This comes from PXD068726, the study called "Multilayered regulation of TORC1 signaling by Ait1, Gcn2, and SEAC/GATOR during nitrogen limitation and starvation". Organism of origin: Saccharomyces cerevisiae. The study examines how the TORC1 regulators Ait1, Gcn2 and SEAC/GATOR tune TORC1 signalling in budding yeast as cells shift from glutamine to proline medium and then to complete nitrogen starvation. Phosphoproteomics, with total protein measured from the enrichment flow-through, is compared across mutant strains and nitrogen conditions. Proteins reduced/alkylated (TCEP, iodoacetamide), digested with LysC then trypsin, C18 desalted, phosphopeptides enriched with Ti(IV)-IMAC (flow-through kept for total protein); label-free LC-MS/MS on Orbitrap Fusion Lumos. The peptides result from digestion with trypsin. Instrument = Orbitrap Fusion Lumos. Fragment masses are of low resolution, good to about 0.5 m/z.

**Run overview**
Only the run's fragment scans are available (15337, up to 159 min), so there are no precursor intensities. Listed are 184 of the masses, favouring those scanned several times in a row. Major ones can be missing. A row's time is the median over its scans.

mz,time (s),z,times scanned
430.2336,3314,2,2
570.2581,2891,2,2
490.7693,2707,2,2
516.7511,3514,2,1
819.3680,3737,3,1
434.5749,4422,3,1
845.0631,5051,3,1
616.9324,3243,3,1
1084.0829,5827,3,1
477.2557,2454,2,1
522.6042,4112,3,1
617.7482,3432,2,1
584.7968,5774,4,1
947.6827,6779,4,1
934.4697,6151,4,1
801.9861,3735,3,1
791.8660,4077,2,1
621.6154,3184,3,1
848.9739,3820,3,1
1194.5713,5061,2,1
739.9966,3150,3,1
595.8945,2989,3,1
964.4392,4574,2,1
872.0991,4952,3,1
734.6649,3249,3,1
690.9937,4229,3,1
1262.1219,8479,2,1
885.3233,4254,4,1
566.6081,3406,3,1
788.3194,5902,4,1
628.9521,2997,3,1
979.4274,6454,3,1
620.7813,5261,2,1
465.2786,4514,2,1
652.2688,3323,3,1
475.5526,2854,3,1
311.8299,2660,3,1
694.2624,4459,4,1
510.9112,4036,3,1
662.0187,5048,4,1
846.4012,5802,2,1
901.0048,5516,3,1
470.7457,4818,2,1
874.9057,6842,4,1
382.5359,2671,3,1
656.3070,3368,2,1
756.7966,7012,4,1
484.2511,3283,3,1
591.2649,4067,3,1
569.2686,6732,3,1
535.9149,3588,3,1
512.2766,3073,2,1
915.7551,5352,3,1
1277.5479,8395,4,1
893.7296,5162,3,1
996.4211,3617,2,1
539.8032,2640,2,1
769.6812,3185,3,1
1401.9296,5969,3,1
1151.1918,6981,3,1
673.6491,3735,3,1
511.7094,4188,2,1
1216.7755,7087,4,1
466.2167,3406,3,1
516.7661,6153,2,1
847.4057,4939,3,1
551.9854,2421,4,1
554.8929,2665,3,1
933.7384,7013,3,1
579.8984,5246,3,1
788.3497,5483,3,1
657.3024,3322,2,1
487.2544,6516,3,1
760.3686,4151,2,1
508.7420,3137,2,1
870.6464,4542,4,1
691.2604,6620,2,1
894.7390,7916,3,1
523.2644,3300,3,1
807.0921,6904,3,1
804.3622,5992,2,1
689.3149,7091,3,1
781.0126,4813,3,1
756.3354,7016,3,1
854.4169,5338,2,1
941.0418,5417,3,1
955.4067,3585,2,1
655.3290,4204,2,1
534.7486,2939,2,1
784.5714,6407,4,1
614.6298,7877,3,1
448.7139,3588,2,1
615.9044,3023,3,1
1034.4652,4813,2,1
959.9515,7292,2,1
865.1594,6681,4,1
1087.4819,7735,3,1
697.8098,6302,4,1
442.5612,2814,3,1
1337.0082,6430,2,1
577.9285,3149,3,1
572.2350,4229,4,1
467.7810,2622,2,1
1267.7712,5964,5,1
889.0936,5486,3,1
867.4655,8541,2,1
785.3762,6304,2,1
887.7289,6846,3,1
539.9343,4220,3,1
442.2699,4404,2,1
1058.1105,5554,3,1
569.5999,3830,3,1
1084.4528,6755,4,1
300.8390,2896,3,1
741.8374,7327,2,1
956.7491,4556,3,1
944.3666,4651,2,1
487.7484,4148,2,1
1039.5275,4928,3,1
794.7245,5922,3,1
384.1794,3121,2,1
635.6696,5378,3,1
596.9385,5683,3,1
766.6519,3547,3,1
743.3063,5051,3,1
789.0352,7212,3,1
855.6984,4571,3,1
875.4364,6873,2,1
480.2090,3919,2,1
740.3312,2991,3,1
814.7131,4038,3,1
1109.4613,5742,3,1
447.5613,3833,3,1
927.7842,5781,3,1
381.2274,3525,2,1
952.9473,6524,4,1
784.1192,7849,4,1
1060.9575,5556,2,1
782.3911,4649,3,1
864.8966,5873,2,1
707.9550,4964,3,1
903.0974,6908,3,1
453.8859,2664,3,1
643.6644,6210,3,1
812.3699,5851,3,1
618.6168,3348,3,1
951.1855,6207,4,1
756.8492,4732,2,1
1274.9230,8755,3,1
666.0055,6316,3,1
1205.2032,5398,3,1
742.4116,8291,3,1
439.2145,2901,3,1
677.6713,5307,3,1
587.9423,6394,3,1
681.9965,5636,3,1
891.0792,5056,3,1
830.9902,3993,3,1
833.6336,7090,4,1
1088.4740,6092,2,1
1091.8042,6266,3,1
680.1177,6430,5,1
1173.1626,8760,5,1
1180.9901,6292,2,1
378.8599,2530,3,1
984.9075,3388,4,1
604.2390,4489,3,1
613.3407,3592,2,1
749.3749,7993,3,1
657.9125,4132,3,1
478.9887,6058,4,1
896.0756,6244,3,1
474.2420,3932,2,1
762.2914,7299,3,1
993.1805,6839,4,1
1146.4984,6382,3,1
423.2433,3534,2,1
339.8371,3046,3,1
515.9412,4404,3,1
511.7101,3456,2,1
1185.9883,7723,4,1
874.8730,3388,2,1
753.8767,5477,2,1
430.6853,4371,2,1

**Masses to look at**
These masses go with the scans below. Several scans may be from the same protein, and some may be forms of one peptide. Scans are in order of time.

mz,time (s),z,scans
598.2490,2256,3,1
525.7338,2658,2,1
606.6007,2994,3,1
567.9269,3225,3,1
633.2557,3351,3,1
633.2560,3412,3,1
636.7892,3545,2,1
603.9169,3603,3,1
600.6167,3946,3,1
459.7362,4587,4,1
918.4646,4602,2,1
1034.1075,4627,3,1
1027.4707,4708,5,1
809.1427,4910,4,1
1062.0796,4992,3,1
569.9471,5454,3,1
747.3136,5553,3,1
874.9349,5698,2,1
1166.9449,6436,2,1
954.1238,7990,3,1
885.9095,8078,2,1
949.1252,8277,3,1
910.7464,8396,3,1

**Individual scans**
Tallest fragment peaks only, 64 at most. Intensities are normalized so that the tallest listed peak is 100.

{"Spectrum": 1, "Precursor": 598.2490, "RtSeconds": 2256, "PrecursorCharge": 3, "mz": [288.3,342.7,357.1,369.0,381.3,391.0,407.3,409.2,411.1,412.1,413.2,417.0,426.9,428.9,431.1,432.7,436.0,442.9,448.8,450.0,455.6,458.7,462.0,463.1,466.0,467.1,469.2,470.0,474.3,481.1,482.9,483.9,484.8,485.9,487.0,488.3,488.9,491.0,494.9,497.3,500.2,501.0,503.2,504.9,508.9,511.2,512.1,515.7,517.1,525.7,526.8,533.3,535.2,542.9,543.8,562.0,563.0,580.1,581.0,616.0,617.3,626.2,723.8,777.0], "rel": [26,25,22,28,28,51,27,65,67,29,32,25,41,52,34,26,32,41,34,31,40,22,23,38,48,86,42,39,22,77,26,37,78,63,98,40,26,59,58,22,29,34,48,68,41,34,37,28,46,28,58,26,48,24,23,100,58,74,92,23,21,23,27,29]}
Putative IDs: unknown

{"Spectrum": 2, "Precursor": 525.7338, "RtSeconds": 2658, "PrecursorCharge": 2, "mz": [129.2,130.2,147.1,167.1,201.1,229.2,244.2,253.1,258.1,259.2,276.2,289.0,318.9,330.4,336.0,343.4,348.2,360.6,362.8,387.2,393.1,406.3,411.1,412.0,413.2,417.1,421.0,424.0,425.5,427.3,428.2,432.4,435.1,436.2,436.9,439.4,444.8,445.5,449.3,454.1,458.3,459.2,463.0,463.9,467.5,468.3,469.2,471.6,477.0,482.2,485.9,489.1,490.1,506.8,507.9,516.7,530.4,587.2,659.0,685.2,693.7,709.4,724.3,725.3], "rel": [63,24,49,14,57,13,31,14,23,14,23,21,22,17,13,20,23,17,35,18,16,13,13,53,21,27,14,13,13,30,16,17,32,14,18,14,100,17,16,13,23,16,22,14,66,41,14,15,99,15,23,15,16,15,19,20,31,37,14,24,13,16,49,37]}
Putative IDs:
1. EVHS(ph)LEEK (prob. 80%)
2. anything else (prob. 20%)
Labelled peaks:
477.0  precursor-H3PO4++
129.2  y1-H2O+
201.1  a2+
412.0  y6++
724.3  y6-H3PO4+
147.1  y1+
587.2  y5-H3PO4+
362.8  y6-H3PO4++
435.1  b4-H3PO4+
685.2  y5+
348.2  b3-H2O+
276.2  y2+
516.7  precursor-H2O++
229.2  b2+

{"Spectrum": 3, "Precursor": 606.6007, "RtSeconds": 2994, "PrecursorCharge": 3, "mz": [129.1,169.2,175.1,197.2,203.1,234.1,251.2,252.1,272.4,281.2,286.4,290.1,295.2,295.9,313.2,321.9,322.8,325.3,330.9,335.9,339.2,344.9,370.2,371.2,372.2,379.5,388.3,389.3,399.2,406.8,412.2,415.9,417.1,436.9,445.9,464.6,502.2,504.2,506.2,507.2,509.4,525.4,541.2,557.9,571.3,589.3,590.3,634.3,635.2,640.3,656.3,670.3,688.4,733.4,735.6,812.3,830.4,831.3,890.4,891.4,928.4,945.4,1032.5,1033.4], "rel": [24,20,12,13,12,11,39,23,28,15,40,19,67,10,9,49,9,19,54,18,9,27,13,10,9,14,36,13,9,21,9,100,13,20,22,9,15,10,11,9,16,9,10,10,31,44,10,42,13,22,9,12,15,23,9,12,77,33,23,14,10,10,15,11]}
Putative IDs:
1. LHHNSVSDPVKS(ph)EDSS (prob. 85%)
2. LHHNSVSDPVKSEDS(ph)S (prob. 5%)
3. LHHNSVSDPVKSEDSS(ph) (prob. 5%)
The site of the modification is ambiguous.
Labelled peaks, assuming the first:
830.4  y8-H3PO4+
295.2  b5++
589.3  b5+
634.3  y6-H3PO4+
251.2  b2+
388.3  b3+
831.3  y7+
571.3  b5-H2O+
344.9  b6++
733.4  y7-H3PO4+
890.4  b8+
445.9  b8++
290.1  y3-H2O+
502.2  b4+
688.4  b6+
891.4  b8+ M+1
635.2  y6-H3PO4+ M+1
389.3  b3+ M+1
370.2  b3-H2O+
670.3  b6-H2O+
175.1  y2-H2O+
506.2  y5-H3PO4+
928.4  y8+
590.3  b5+ M+1
735.6  y14-H3PO4++

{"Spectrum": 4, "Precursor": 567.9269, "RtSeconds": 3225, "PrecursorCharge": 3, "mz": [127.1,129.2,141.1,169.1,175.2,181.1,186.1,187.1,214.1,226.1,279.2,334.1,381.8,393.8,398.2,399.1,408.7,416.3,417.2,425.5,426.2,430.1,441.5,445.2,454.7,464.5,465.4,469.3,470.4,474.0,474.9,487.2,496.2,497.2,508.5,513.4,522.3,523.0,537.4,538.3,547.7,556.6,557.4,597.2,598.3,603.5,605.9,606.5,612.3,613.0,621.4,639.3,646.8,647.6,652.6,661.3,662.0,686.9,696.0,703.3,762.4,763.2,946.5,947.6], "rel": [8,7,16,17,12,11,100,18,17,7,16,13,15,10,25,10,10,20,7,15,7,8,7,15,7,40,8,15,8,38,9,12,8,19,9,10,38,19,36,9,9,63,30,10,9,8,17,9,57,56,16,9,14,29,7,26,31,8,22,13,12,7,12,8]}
Putative IDs:
1. NVPT(ph)PSPS(ph)PKPQHR (prob. 50%)
2. NVPT(ph)PS(ph)PSPKPQHR (prob. 45%)
The site of the modification is ambiguous.
Labelled peaks, assuming the first:
186.1  a2+
537.4  y4+
696.0  b12++ or y12-H3PO4++
416.3  y7-H3PO4++
214.1  b2+
605.9  y10++
381.8  y6++
646.8  b12-H3PO4++
762.4  y6+
175.2  y1+
538.3  y4+ M+1
508.5  y9-H3PO4++
686.9  b12-H2O++
763.2  y6+ M+1

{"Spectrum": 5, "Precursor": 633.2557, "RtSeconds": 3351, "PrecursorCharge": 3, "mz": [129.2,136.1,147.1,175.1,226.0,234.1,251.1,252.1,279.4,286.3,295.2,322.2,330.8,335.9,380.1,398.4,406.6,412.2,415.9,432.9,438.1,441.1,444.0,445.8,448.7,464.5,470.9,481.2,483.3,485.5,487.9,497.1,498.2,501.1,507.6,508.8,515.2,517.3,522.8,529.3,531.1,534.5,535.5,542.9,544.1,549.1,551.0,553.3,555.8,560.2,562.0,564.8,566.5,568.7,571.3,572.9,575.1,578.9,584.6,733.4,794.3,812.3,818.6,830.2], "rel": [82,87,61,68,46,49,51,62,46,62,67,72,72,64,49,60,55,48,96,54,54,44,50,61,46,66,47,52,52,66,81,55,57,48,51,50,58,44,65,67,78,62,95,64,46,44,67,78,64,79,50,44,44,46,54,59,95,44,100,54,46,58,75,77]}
Putative IDs:
1. LHHNS(ph)VSDPVKSEDS(ph)S (prob. 25%)
2. LHHNS(ph)VSDPVKS(ph)EDSS (prob. 20%)
3. LHHNSVSDPVKS(ph)EDS(ph)S (prob. 20%)
4. LHHNSVS(ph)DPVKSEDS(ph)S (prob. 10%)
5. anything else (prob. 25%)
The site of the modification is ambiguous.
Labelled peaks, assuming the first:
534.5  b9++
251.1  b2+

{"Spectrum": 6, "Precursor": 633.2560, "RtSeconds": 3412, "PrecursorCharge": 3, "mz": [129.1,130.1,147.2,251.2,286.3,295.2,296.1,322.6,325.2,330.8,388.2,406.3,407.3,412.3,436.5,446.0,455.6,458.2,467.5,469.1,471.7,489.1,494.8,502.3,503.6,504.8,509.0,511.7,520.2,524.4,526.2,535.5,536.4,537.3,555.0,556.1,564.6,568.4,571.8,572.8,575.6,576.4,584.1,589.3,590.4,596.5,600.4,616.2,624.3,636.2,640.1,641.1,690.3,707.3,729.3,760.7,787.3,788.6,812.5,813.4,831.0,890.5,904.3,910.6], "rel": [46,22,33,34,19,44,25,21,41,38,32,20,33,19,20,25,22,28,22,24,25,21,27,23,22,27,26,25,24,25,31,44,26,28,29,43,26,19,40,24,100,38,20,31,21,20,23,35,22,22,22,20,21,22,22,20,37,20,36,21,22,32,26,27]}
Against scan 3, the neutral mass is about 79.97 Da heavier. Shared peaks include scan 3's b2+, b4+, b5+, b5++, b8+ and b8++.
Putative IDs:
1. LHHNSVSDPVKS(ph)EDS(ph)S (prob. 75%)
2. LHHNSVSDPVKSEDS(ph)S(ph) (prob. 20%)
The site of the modification is ambiguous.
Labelled peaks, assuming the first:
295.2  b5++
812.5  y6+
251.2  b2+
388.2  b3+ or y3+
890.5  b8+
589.3  b5+
504.8  y8++
446.0  b8++
502.3  b4+

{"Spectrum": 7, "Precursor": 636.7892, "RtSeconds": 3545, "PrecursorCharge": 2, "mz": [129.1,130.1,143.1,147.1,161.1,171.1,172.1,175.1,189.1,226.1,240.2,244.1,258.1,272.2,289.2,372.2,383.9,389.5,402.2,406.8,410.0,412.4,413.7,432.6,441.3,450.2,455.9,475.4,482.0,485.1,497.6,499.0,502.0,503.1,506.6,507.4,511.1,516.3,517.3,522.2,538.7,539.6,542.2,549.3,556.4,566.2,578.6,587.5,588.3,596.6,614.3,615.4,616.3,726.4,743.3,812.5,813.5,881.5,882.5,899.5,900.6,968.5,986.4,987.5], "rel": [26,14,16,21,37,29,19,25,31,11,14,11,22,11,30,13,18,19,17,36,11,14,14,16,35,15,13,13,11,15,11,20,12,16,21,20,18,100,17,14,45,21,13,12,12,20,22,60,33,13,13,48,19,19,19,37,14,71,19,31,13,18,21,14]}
Putative IDs:
1. TSSSS(ph)QVNLNR (prob. 90%)
2. TSSS(ph)SQVNLNR (prob. 5%)
The site of the modification is ambiguous.
Labelled peaks, assuming the first:
516.3  y4+
587.5  precursor-H3PO4++
615.4  y5+
812.5  y7-H3PO4+
161.1  a2+
406.8  y7-H3PO4++
189.1  b2+
899.5  y8-H3PO4+
289.2  y2+
171.1  b2-H2O+
175.1  y1+
258.1  b3-H2O+
726.4  y6-NH3+
616.3  y5+ M+1
743.3  y6+
402.2  y3+
517.3  y4+ M+1
813.5  y7-H3PO4+ M+1
455.9  y7++
900.6  y8-H3PO4+ M+1
372.2  y6++

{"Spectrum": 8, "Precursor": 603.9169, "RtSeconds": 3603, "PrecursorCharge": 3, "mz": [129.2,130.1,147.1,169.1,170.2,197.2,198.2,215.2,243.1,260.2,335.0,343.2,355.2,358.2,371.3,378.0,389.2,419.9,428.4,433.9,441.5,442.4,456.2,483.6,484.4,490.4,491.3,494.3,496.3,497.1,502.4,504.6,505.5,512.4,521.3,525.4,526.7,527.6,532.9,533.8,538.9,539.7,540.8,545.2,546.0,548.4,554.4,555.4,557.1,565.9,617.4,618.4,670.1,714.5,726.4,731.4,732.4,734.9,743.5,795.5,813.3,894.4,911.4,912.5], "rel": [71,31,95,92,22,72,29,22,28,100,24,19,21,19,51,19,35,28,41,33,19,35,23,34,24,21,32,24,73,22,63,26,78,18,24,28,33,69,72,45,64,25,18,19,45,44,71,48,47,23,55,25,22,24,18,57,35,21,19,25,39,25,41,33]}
Putative IDs:
1. KKDES(ph)DS(ph)ENDIEIK (prob. 98%)
Labelled peaks:
260.2  y2+
147.1  y1+
129.2  y1-H2O+ or b2++
502.4  y4+
731.4  y6+
617.4  y5+
548.4  b9-H3PO4++
732.4  y6+ M+1
389.2  y3+
491.3  b8-H3PO4++
243.1  y2-NH3+
618.4  y5+ M+1
355.2  b3-NH3+
343.2  b6-H3PO4++

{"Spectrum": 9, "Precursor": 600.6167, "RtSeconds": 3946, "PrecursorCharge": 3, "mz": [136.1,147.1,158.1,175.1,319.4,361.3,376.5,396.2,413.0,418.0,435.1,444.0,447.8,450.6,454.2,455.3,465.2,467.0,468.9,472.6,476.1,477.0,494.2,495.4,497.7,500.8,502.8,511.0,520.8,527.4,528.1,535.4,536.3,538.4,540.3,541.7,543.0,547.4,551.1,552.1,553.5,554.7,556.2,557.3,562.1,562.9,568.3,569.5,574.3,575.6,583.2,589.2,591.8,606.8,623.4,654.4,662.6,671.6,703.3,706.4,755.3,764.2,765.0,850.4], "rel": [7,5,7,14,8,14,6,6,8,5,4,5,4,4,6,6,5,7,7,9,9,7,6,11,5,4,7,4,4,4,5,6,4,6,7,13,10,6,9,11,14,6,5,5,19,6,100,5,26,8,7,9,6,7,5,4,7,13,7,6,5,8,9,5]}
Putative IDs:
1. GTRRPS(ph)NTFNLDADR (prob. 40%)
2. GT(ph)RRPSNTFNLDADR (prob. 40%)
3. GTRRPSNT(ph)FNLDADR (prob. 15%)
The site of the modification is ambiguous.
Labelled peaks, assuming the first:
361.3  y3+
175.1  y1+
671.6  b12-H3PO4++
589.2  y5+
476.1  y4+
319.4  b6-H3PO4++
703.3  y6+
850.4  y7+

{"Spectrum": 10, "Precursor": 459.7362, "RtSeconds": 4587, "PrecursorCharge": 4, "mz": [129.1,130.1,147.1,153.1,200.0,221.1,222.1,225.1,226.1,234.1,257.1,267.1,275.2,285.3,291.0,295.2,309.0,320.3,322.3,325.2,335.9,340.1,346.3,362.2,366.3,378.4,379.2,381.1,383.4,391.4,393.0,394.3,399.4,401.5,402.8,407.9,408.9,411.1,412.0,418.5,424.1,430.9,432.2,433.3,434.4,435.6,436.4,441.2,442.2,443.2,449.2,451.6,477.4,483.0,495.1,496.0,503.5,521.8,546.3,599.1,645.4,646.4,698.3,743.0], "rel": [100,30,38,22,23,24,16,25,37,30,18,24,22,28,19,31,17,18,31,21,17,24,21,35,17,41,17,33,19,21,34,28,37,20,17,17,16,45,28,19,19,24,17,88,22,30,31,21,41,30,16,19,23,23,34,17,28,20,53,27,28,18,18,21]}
Putative IDs:
1. NFHAEVST(ph)PQVLSAKK (prob. 85%)
2. NFHAEVS(ph)TPQVLSAKK (prob. 15%)
The site of the modification is ambiguous.
Labelled peaks, assuming the first:
129.1  y1-H2O+
433.3  y4+
546.3  y5+
147.1  y1+
381.1  b3-H2O+
234.1  a2+
645.4  y6+
599.1  b5+
477.4  y9-H3PO4++
275.2  y2+
434.4  y4+ M+1
346.3  y3+
698.3  b6+

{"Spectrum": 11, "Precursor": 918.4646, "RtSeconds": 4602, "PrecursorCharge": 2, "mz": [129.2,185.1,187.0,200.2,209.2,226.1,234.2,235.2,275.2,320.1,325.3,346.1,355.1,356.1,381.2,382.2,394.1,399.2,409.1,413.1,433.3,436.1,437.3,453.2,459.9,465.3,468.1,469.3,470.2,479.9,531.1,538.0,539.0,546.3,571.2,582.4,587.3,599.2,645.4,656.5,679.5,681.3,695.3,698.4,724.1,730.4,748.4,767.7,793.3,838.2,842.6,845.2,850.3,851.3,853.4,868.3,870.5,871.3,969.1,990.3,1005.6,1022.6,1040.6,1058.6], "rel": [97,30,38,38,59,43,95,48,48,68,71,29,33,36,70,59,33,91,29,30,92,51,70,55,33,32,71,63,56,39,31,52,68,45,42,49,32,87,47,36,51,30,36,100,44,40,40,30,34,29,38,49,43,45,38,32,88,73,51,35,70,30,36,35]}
Same neutral mass as scan 10, in a different charge state and at about the same time. The peaks in common include scan 10's b5+, b6+, y2+, y3+, y4+, y5+ and y6+.
Putative IDs:
1. NFHAEVST(ph)PQVLSAKK (prob. 85%)
2. NFHAEVS(ph)TPQVLSAKK (prob. 15%)
The site of the modification is ambiguous.
Labelled peaks, assuming the first:
698.4  b6+
234.2  a2+
433.3  y4+
399.2  b3+
870.5  y8+
599.2  b5+
453.2  b4-NH3+
275.2  y2+
645.4  y6+
546.3  y5+
1040.6  y10-H3PO4+
868.3  b8-H3PO4+
681.3  b6-NH3+
346.1  y3+

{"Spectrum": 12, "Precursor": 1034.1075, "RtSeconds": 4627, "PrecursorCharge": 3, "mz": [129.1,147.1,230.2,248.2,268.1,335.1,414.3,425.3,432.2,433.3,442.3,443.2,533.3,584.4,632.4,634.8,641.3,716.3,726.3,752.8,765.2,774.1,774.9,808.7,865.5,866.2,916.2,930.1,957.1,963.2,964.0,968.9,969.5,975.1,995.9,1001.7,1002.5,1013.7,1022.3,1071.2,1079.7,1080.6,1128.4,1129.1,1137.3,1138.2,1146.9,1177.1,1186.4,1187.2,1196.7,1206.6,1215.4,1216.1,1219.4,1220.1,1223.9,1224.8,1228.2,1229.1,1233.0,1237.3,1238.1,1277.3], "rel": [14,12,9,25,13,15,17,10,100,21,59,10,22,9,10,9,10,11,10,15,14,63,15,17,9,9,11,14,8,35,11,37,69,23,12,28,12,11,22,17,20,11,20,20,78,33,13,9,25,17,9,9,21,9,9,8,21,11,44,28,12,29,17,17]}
Putative IDs:
1. RVADAQIQRETYDS(ph)NES(ph)DDDVTPSTK (prob. 95%)
Labelled peaks:
432.2  y4+
774.1  b13++
442.3  b4+
1001.7  precursor-H3PO4+++
248.2  y2+
533.3  y5+
433.3  y4+ M+1
1128.4  b19-H3PO4++
414.3  y4-H2O+ or a4+
808.7  b14-H3PO4++
1071.2  b18-H3PO4++
335.1  y3+
129.1  a1+ or y1-H2O+
930.1  b16-H3PO4++
147.1  y1+
1013.7  b17-H3PO4++
716.3  b12++
632.4  y6+
641.3  b6+
443.2  b4+ M+1
425.3  b4-NH3+
634.8  b11++
230.2  y2-H2O+
584.4  b10++
865.5  b15-H3PO4++ or b8-NH3+

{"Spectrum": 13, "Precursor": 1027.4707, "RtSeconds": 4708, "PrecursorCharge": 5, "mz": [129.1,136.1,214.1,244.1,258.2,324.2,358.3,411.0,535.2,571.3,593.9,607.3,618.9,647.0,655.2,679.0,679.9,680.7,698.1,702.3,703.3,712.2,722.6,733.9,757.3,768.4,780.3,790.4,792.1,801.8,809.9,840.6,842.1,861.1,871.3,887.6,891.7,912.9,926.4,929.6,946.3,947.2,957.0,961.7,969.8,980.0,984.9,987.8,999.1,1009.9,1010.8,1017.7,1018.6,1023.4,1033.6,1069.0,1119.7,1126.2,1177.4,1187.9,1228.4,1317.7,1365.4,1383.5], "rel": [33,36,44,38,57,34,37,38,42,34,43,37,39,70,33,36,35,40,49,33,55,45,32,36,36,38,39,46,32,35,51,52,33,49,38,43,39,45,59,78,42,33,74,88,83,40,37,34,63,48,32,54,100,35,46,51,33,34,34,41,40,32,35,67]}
Putative IDs: unknown

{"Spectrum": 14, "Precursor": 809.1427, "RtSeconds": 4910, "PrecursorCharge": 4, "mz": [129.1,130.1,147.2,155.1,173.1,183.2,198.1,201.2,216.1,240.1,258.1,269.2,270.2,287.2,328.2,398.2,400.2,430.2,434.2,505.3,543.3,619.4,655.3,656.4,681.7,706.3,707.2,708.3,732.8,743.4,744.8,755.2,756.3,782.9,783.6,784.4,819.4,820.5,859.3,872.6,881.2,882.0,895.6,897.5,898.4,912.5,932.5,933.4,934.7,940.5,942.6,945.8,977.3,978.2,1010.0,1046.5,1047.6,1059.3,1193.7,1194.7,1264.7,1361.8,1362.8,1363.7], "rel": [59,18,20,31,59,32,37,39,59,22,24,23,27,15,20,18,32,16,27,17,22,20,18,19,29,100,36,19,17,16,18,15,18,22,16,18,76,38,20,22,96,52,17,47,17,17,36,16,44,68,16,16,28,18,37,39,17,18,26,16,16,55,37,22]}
Putative IDs:
1. EASQEDDNNNVEKPSSKPAFNLISNAGTEK (prob. 99%)
Labelled peaks:
706.3  y7+
881.2  y17++
819.4  y8+
940.5  y26+++
173.1  a2+
129.1  y1-H2O+
1361.8  y13+
897.5  y25+++
201.2  b2+
1046.5  y10+
820.5  y8+ M+1
1362.8  y13+ M+1
1010.0  y19++
707.2  y7+ M+1
932.5  y9+
434.2  y4+
270.2  b3-H2O+
1193.7  y11+
619.4  y6+
147.2  y1+
1059.3  y20++
398.2  b4-H2O+
505.3  y5+
1047.6  y10+ M+1
1194.7  y11+ M+1
1264.7  y12+ or b23++
933.4  y9+ M+1

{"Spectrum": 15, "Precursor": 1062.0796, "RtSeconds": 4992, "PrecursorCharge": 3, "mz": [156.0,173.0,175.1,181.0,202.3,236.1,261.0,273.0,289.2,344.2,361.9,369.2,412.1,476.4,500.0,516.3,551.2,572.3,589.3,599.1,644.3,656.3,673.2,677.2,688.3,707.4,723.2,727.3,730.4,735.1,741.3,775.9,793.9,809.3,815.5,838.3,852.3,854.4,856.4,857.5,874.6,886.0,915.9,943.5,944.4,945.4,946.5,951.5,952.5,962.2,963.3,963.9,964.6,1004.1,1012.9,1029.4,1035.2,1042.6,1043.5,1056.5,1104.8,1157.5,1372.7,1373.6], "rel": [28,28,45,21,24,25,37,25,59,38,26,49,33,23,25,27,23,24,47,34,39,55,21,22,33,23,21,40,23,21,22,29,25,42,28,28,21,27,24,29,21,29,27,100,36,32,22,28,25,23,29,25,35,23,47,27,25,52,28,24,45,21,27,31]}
Putative IDs:
1. SC(cam)NNDDSS(ph)PYTASSMNTNDVSEAGTEGHR isolated at M+1 (prob. 30%)
2. SC(cam)NNDDSSPYTASS(ph)MNTNDVSEAGTEGHR isolated at M+1 (prob. 20%)
3. SC(cam)NNDDSSPYTAS(ph)SMNTNDVSEAGTEGHR isolated at M+1 (prob. 15%)
4. SC(cam)NNDDSSPYT(ph)ASSMNTNDVSEAGTEGHR isolated at M+1 (prob. 10%)
5. anything else (prob. 25%)
The site of the modification is ambiguous.
Labelled peaks, assuming the first:
943.5  y9+
656.3  y6+
1042.6  y10+
369.2  y3+
175.1  y1+
809.3  y15++
727.3  y7+
944.4  y9+ M+1
857.5  b16-H3PO4++
1043.5  y10+ M+1
838.3  y8-H2O+
1372.7  y13+
856.4  y8+
1157.5  y11+

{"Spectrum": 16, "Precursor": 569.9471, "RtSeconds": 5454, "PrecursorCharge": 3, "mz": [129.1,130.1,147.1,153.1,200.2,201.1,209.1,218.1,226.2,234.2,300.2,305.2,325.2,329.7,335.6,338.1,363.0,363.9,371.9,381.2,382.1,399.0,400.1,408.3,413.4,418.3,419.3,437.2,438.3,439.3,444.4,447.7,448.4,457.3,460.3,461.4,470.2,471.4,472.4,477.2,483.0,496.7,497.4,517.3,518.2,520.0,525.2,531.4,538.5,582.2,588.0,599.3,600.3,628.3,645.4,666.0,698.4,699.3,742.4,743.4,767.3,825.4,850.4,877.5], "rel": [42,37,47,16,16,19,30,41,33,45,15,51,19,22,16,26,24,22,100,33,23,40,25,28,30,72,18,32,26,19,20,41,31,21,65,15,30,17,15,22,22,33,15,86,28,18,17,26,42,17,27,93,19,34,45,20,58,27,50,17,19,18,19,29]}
Relative to scan 11, this peptide measures about 128.10 Da lighter. Shared peaks include scan 11's b5+ and b6+. Shifted by that mass: scan 11's y2+ to 147.1 (y1+ here), y3+ to 218.1 (y2+ here), y4+ to 305.2 (y3+ here), y5+ to 418.3 (y4+ here), y6+ to 517.3 (y5+ here).
Putative IDs:
1. NFHAEVST(ph)PQVLSAK (prob. 85%)
2. NFHAEVS(ph)TPQVLSAK (prob. 15%)
The site of the modification is ambiguous.
Labelled peaks, assuming the first:
371.9  y7++
599.3  b5+
517.3  y5+
418.3  y4+
698.4  b6+
305.2  y3+
742.4  y7+
147.1  y1+
645.4  y6+
234.2  a2+
129.1  y1-H2O+
218.1  y2+
381.2  b3-H2O+
413.4  y8-H3PO4++
470.2  b4+
518.2  y5+ M+1
699.3  b6+ M+1
201.1  y2-NH3+
600.3  b5+ M+1
419.3  y4+ M+1
743.4  y7+ M+1
153.1  y3++
200.2  y2-H2O+ or b3++
300.2  b5++

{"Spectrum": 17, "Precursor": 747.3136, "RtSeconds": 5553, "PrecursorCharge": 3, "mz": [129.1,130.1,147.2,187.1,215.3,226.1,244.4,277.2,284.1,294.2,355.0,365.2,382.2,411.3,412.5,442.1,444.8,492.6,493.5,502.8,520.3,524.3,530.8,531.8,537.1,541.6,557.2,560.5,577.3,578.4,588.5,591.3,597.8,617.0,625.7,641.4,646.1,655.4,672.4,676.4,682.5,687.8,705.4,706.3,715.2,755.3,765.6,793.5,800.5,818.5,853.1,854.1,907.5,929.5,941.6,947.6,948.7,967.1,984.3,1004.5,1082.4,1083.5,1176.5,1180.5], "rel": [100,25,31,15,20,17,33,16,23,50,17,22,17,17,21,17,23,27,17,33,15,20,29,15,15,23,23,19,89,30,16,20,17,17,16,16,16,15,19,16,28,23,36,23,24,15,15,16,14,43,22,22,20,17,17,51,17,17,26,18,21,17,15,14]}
Putative IDs:
1. KDES(ph)DS(ph)ENDIEIKGPEFK (prob. 99%)
Labelled peaks:
129.1  y1-H2O+
577.3  y5+
947.6  y8+
294.2  y2+
818.5  y7+
705.4  y6+
147.2  y1+
578.4  y5+ M+1
530.8  y9++
541.6  b9-H3PO4++ or b14-H3PO4+++
557.2  b5-H3PO4+
1082.4  b9-H3PO4+
226.1  b2-H2O+
1083.5  b9-H3PO4+ M+1
929.5  y8-H2O+
948.7  y8+ M+1
793.5  y13++
588.5  y10++
277.2  y2-NH3+
187.1  b3++
520.3  y4+

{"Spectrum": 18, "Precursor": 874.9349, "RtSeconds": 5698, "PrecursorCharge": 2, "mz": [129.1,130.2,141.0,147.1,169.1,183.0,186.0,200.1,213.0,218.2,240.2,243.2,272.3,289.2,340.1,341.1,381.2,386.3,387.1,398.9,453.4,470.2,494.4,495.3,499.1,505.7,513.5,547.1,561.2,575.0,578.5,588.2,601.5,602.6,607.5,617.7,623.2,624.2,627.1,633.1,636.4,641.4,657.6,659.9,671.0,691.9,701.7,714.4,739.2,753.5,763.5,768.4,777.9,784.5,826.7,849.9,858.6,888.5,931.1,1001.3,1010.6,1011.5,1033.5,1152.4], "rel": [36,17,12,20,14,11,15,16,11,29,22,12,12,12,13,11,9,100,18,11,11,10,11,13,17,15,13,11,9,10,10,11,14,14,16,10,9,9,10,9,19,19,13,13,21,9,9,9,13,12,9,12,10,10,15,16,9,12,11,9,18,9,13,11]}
Putative IDs:
1. KNDS(ph)DVPELATIPAAK (prob. 99%)
Labelled peaks:
386.3  y4+
129.1  y1-H2O+
218.2  y2+
147.1  y1+
641.4  b6-H3PO4+
387.1  y4+ M+1
1010.6  y10+
200.1  y2-H2O+
505.7  y10++
739.2  b6+
340.1  b3-H2O+
243.2  b2+
289.2  y3+
784.5  y8+
1011.5  y10+ M+1
623.2  b5-NH3+

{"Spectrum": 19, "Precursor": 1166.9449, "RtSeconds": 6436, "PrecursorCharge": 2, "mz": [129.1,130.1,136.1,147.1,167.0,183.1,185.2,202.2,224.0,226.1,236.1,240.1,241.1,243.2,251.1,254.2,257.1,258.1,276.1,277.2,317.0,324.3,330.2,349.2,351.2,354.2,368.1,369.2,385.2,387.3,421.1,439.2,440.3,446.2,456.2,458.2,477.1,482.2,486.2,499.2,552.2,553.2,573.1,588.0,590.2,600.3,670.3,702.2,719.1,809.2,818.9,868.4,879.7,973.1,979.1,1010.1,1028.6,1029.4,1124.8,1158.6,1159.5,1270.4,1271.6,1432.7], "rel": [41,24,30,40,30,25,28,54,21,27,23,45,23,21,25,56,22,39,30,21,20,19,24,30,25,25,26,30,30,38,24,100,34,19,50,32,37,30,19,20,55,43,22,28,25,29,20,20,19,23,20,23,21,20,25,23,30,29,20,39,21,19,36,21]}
Putative IDs:
1. DYS(ph)PSSDAC(cam)LEC(cam)SNDLYEK (prob. 75%)
2. DYSPS(ph)SDAC(cam)LEC(cam)SNDLYEK (prob. 10%)
3. DY(ph)SPSSDAC(cam)LEC(cam)SNDLYEK (prob. 5%)
4. DYSPSS(ph)DAC(cam)LEC(cam)SNDLYEK (prob. 5%)
The site of the modification is ambiguous.
Labelled peaks, assuming the first:
439.2  y3+
552.2  y4+
129.1  y1-H2O+
147.1  y1+
258.1  y2-H2O+
440.3  y3+ M+1
276.1  y2+
1028.6  y8+
136.1  immonium Y
979.1  y17-H3PO4++
251.1  a2+
421.1  y3-H2O+
868.4  y7+
1270.4  y10+
446.2  b3+

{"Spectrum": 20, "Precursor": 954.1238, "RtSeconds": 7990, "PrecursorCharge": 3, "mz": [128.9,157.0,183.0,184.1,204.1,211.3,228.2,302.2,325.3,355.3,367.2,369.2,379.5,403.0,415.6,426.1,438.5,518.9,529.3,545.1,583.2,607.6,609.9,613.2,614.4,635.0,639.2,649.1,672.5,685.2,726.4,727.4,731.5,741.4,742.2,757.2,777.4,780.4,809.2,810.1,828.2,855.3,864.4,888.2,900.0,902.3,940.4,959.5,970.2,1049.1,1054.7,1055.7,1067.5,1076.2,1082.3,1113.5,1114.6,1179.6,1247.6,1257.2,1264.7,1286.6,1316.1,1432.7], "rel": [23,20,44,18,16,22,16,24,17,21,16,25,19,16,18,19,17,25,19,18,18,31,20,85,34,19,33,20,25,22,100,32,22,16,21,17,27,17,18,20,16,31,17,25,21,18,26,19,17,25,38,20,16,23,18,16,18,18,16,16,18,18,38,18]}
Putative IDs:
1. SEDGNNDRM(ox)SPLPS(ph)PLNTILPINNR (prob. 45%)
2. SEDGNNDRM(ox)S(ph)PLPSPLNTILPINNR (prob. 30%)
3. S(ph)EDGNNDRM(ox)SPLPSPLNTILPINNR (prob. 20%)
The site of the modification is ambiguous.
Labelled peaks, assuming the first:
726.4  y6+
613.2  y5+
1054.7  y9+
614.4  y5+ M+1
727.4  y6+ M+1
855.3  b16-H3PO4++
940.4  y8+
888.2  b8+
1055.7  y9+ M+1
157.0  y1-H2O+
1286.6  b23++
1179.6  y20++
1264.7  y11+
864.4  y16-H3PO4++
1247.6  y11-NH3+
403.0  y3+

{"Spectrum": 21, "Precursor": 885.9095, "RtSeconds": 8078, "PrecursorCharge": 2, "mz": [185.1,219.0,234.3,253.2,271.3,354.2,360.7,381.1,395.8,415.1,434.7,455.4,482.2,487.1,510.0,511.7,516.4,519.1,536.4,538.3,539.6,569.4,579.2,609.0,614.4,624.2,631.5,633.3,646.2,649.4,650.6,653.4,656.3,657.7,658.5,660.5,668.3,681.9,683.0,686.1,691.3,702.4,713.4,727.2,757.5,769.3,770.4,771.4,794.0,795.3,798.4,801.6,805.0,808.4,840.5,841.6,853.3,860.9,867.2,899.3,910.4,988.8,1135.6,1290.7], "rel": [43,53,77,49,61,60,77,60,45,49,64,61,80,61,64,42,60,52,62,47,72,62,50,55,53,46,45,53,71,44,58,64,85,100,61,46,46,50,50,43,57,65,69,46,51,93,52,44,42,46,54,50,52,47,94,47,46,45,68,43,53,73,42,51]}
Putative IDs:
1. S(ph)NSTSNLFALSSTFSK (prob. 40%)
2. SNSTS(ph)NLFALSSTFSK (prob. 25%)
3. SNST(ph)SNLFALSSTFSK (prob. 25%)
4. SNS(ph)TSNLFALSSTFSK (prob. 5%)
The site of the modification is ambiguous.
Labelled peaks, assuming the first:
840.5  y8+
769.3  y7+
656.3  y6+
482.2  y4+
234.3  y2+
569.4  y5+
381.1  y3+
770.4  y7+ M+1
841.6  y8+ M+1

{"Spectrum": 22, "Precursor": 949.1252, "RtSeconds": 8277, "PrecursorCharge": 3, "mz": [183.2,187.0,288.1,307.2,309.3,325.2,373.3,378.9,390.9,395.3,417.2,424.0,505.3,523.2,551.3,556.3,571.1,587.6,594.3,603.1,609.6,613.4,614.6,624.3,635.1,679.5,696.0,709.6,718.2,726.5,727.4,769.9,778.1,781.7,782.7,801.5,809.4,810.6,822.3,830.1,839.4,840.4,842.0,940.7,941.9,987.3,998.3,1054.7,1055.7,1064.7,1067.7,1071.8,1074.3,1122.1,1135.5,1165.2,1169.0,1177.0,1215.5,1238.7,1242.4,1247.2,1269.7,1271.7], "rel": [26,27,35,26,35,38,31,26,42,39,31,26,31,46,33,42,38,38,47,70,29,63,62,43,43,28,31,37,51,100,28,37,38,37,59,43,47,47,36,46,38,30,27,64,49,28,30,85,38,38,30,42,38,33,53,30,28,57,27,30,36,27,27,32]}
Putative IDs:
1. S(ph)EDGNNDRMSPLPSPLNTILPINNR isolated at M+1 (prob. 75%)
2. SEDGNNDRMS(ph)PLPSPLNTILPINNR isolated at M+1 (prob. 10%)
3. anything else (prob. 15%)
The site of the modification is ambiguous.
Labelled peaks, assuming the first:
726.5  y6+
1054.7  y9+
940.7  y8+
613.4  y5+
941.9  y8+ M+1
830.1  y15++
1055.7  y9+ M+1
839.4  b15++ or y7+
781.7  y14++
1165.2  b21++
1067.7  b20-H3PO4++
727.4  y6+ M+1
1269.7  b23-H2O++
307.2  y5++

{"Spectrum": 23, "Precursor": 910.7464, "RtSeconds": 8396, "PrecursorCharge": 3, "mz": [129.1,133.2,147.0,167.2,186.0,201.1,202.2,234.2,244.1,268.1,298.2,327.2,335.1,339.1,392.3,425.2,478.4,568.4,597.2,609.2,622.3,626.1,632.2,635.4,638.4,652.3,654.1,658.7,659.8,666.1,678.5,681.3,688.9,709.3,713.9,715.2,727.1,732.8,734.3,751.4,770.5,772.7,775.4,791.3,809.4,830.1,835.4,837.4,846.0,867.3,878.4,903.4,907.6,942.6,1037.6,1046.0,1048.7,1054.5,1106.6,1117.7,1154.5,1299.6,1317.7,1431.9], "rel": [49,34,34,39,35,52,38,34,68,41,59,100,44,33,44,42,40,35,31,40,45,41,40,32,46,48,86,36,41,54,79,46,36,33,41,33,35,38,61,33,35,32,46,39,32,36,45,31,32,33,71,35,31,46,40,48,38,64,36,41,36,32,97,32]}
Putative IDs:
1. DQTDAS(ph)SASNNELPNDLSIITETSK (prob. 40%)
2. DQT(ph)DASSASNNELPNDLSIITETSK (prob. 20%)
3. DQTDASS(ph)ASNNELPNDLSIITETSK (prob. 20%)
4. DQTDASSAS(ph)NNELPNDLSIITETSK (prob. 10%)
The site of the modification is ambiguous.
Labelled peaks, assuming the first:
327.2  b3-H2O+
1317.7  y12+
678.5  y6+
244.1  b2+
335.1  y3+
659.8  y12++
791.3  y7+
1106.6  y10+
147.0  y1+
234.2  y2+
837.4  y15++

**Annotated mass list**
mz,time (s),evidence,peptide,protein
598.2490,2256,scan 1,unassigned,-
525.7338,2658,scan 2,EVHS(ph)LEEK (uncertain),"SEG2, if the peptide is right"
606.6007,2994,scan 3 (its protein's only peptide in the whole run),LHHNSVSDPVKS(ph)EDSS (site uncertain),NCB2 (rests on one peptide)
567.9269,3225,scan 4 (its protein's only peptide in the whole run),NVPT(ph)PSPS(ph)PKPQHR (site uncertain),ELO2 (rests on one peptide)
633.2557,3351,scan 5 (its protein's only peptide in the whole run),LHHNS(ph)VSDPVKSEDS(ph)S (only a guess),"NCB2, if the peptide is right (rests on one peptide)"
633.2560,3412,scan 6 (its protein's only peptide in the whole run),LHHNSVSDPVKS(ph)EDS(ph)S (site uncertain),NCB2 (rests on one peptide)
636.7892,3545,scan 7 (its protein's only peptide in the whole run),TSSSS(ph)QVNLNR (site uncertain),YAT2 (rests on one peptide)
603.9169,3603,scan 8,KKDES(ph)DS(ph)ENDIEIK,NUP2
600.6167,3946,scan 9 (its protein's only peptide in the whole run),GTRRPS(ph)NTFNLDADR (site uncertain),PHO91 (rests on one peptide)
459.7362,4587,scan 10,NFHAEVST(ph)PQVLSAKK (site uncertain),LYS20
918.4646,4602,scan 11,NFHAEVST(ph)PQVLSAKK (site uncertain),LYS20
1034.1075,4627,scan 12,RVADAQIQRETYDS(ph)NES(ph)DDDVTPSTK,NUP2
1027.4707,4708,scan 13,unassigned,-
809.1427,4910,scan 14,EASQEDDNNNVEKPSSKPAFNLISNAGTEK,NUP2
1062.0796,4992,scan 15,SC(cam)NNDDSS(ph)PYTASSMNTNDVSEAGTEGHR isolated at M+1 (only a guess),"SEG2, if the peptide is right"
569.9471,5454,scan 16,NFHAEVST(ph)PQVLSAK (site uncertain),LYS20
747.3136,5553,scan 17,KDES(ph)DS(ph)ENDIEIKGPEFK,NUP2
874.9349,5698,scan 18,KNDS(ph)DVPELATIPAAK,LYS20
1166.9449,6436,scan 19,DYS(ph)PSSDAC(cam)LEC(cam)SNDLYEK (site uncertain),SPC42
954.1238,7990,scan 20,SEDGNNDRM(ox)SPLPS(ph)PLNTILPINNR (site uncertain),SPC42
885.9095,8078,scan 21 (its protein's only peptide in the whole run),S(ph)NSTSNLFALSSTFSK (site uncertain),AFR1 (rests on one peptide)
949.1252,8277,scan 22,S(ph)EDGNNDRMSPLPSPLNTILPINNR isolated at M+1 (site uncertain),SPC42
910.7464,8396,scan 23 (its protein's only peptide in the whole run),DQTDAS(ph)SASNNELPNDLSIITETSK (site uncertain),RCY1 (rests on one peptide)

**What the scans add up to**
- Scans 8, 12, 14 and 17: 4 peptides of Nucleoporin NUP2 (NUP2, P32499). These scans cover residues 4-29, 199-217 and 397-426 of its 720 residues.
- Scans 10, 11, 16 and 18: 3 peptides of Homocitrate synthase, cytosolic isozyme (LYS20, P48570). These scans cover residues 389-404 and 407-422 of its 428 residues.
- Scans 19, 20 and 22: 2 peptides of Spindle pole body component SPC42 (SPC42, P36094). These scans cover residues 204-228 and 324-342 of its 363 residues.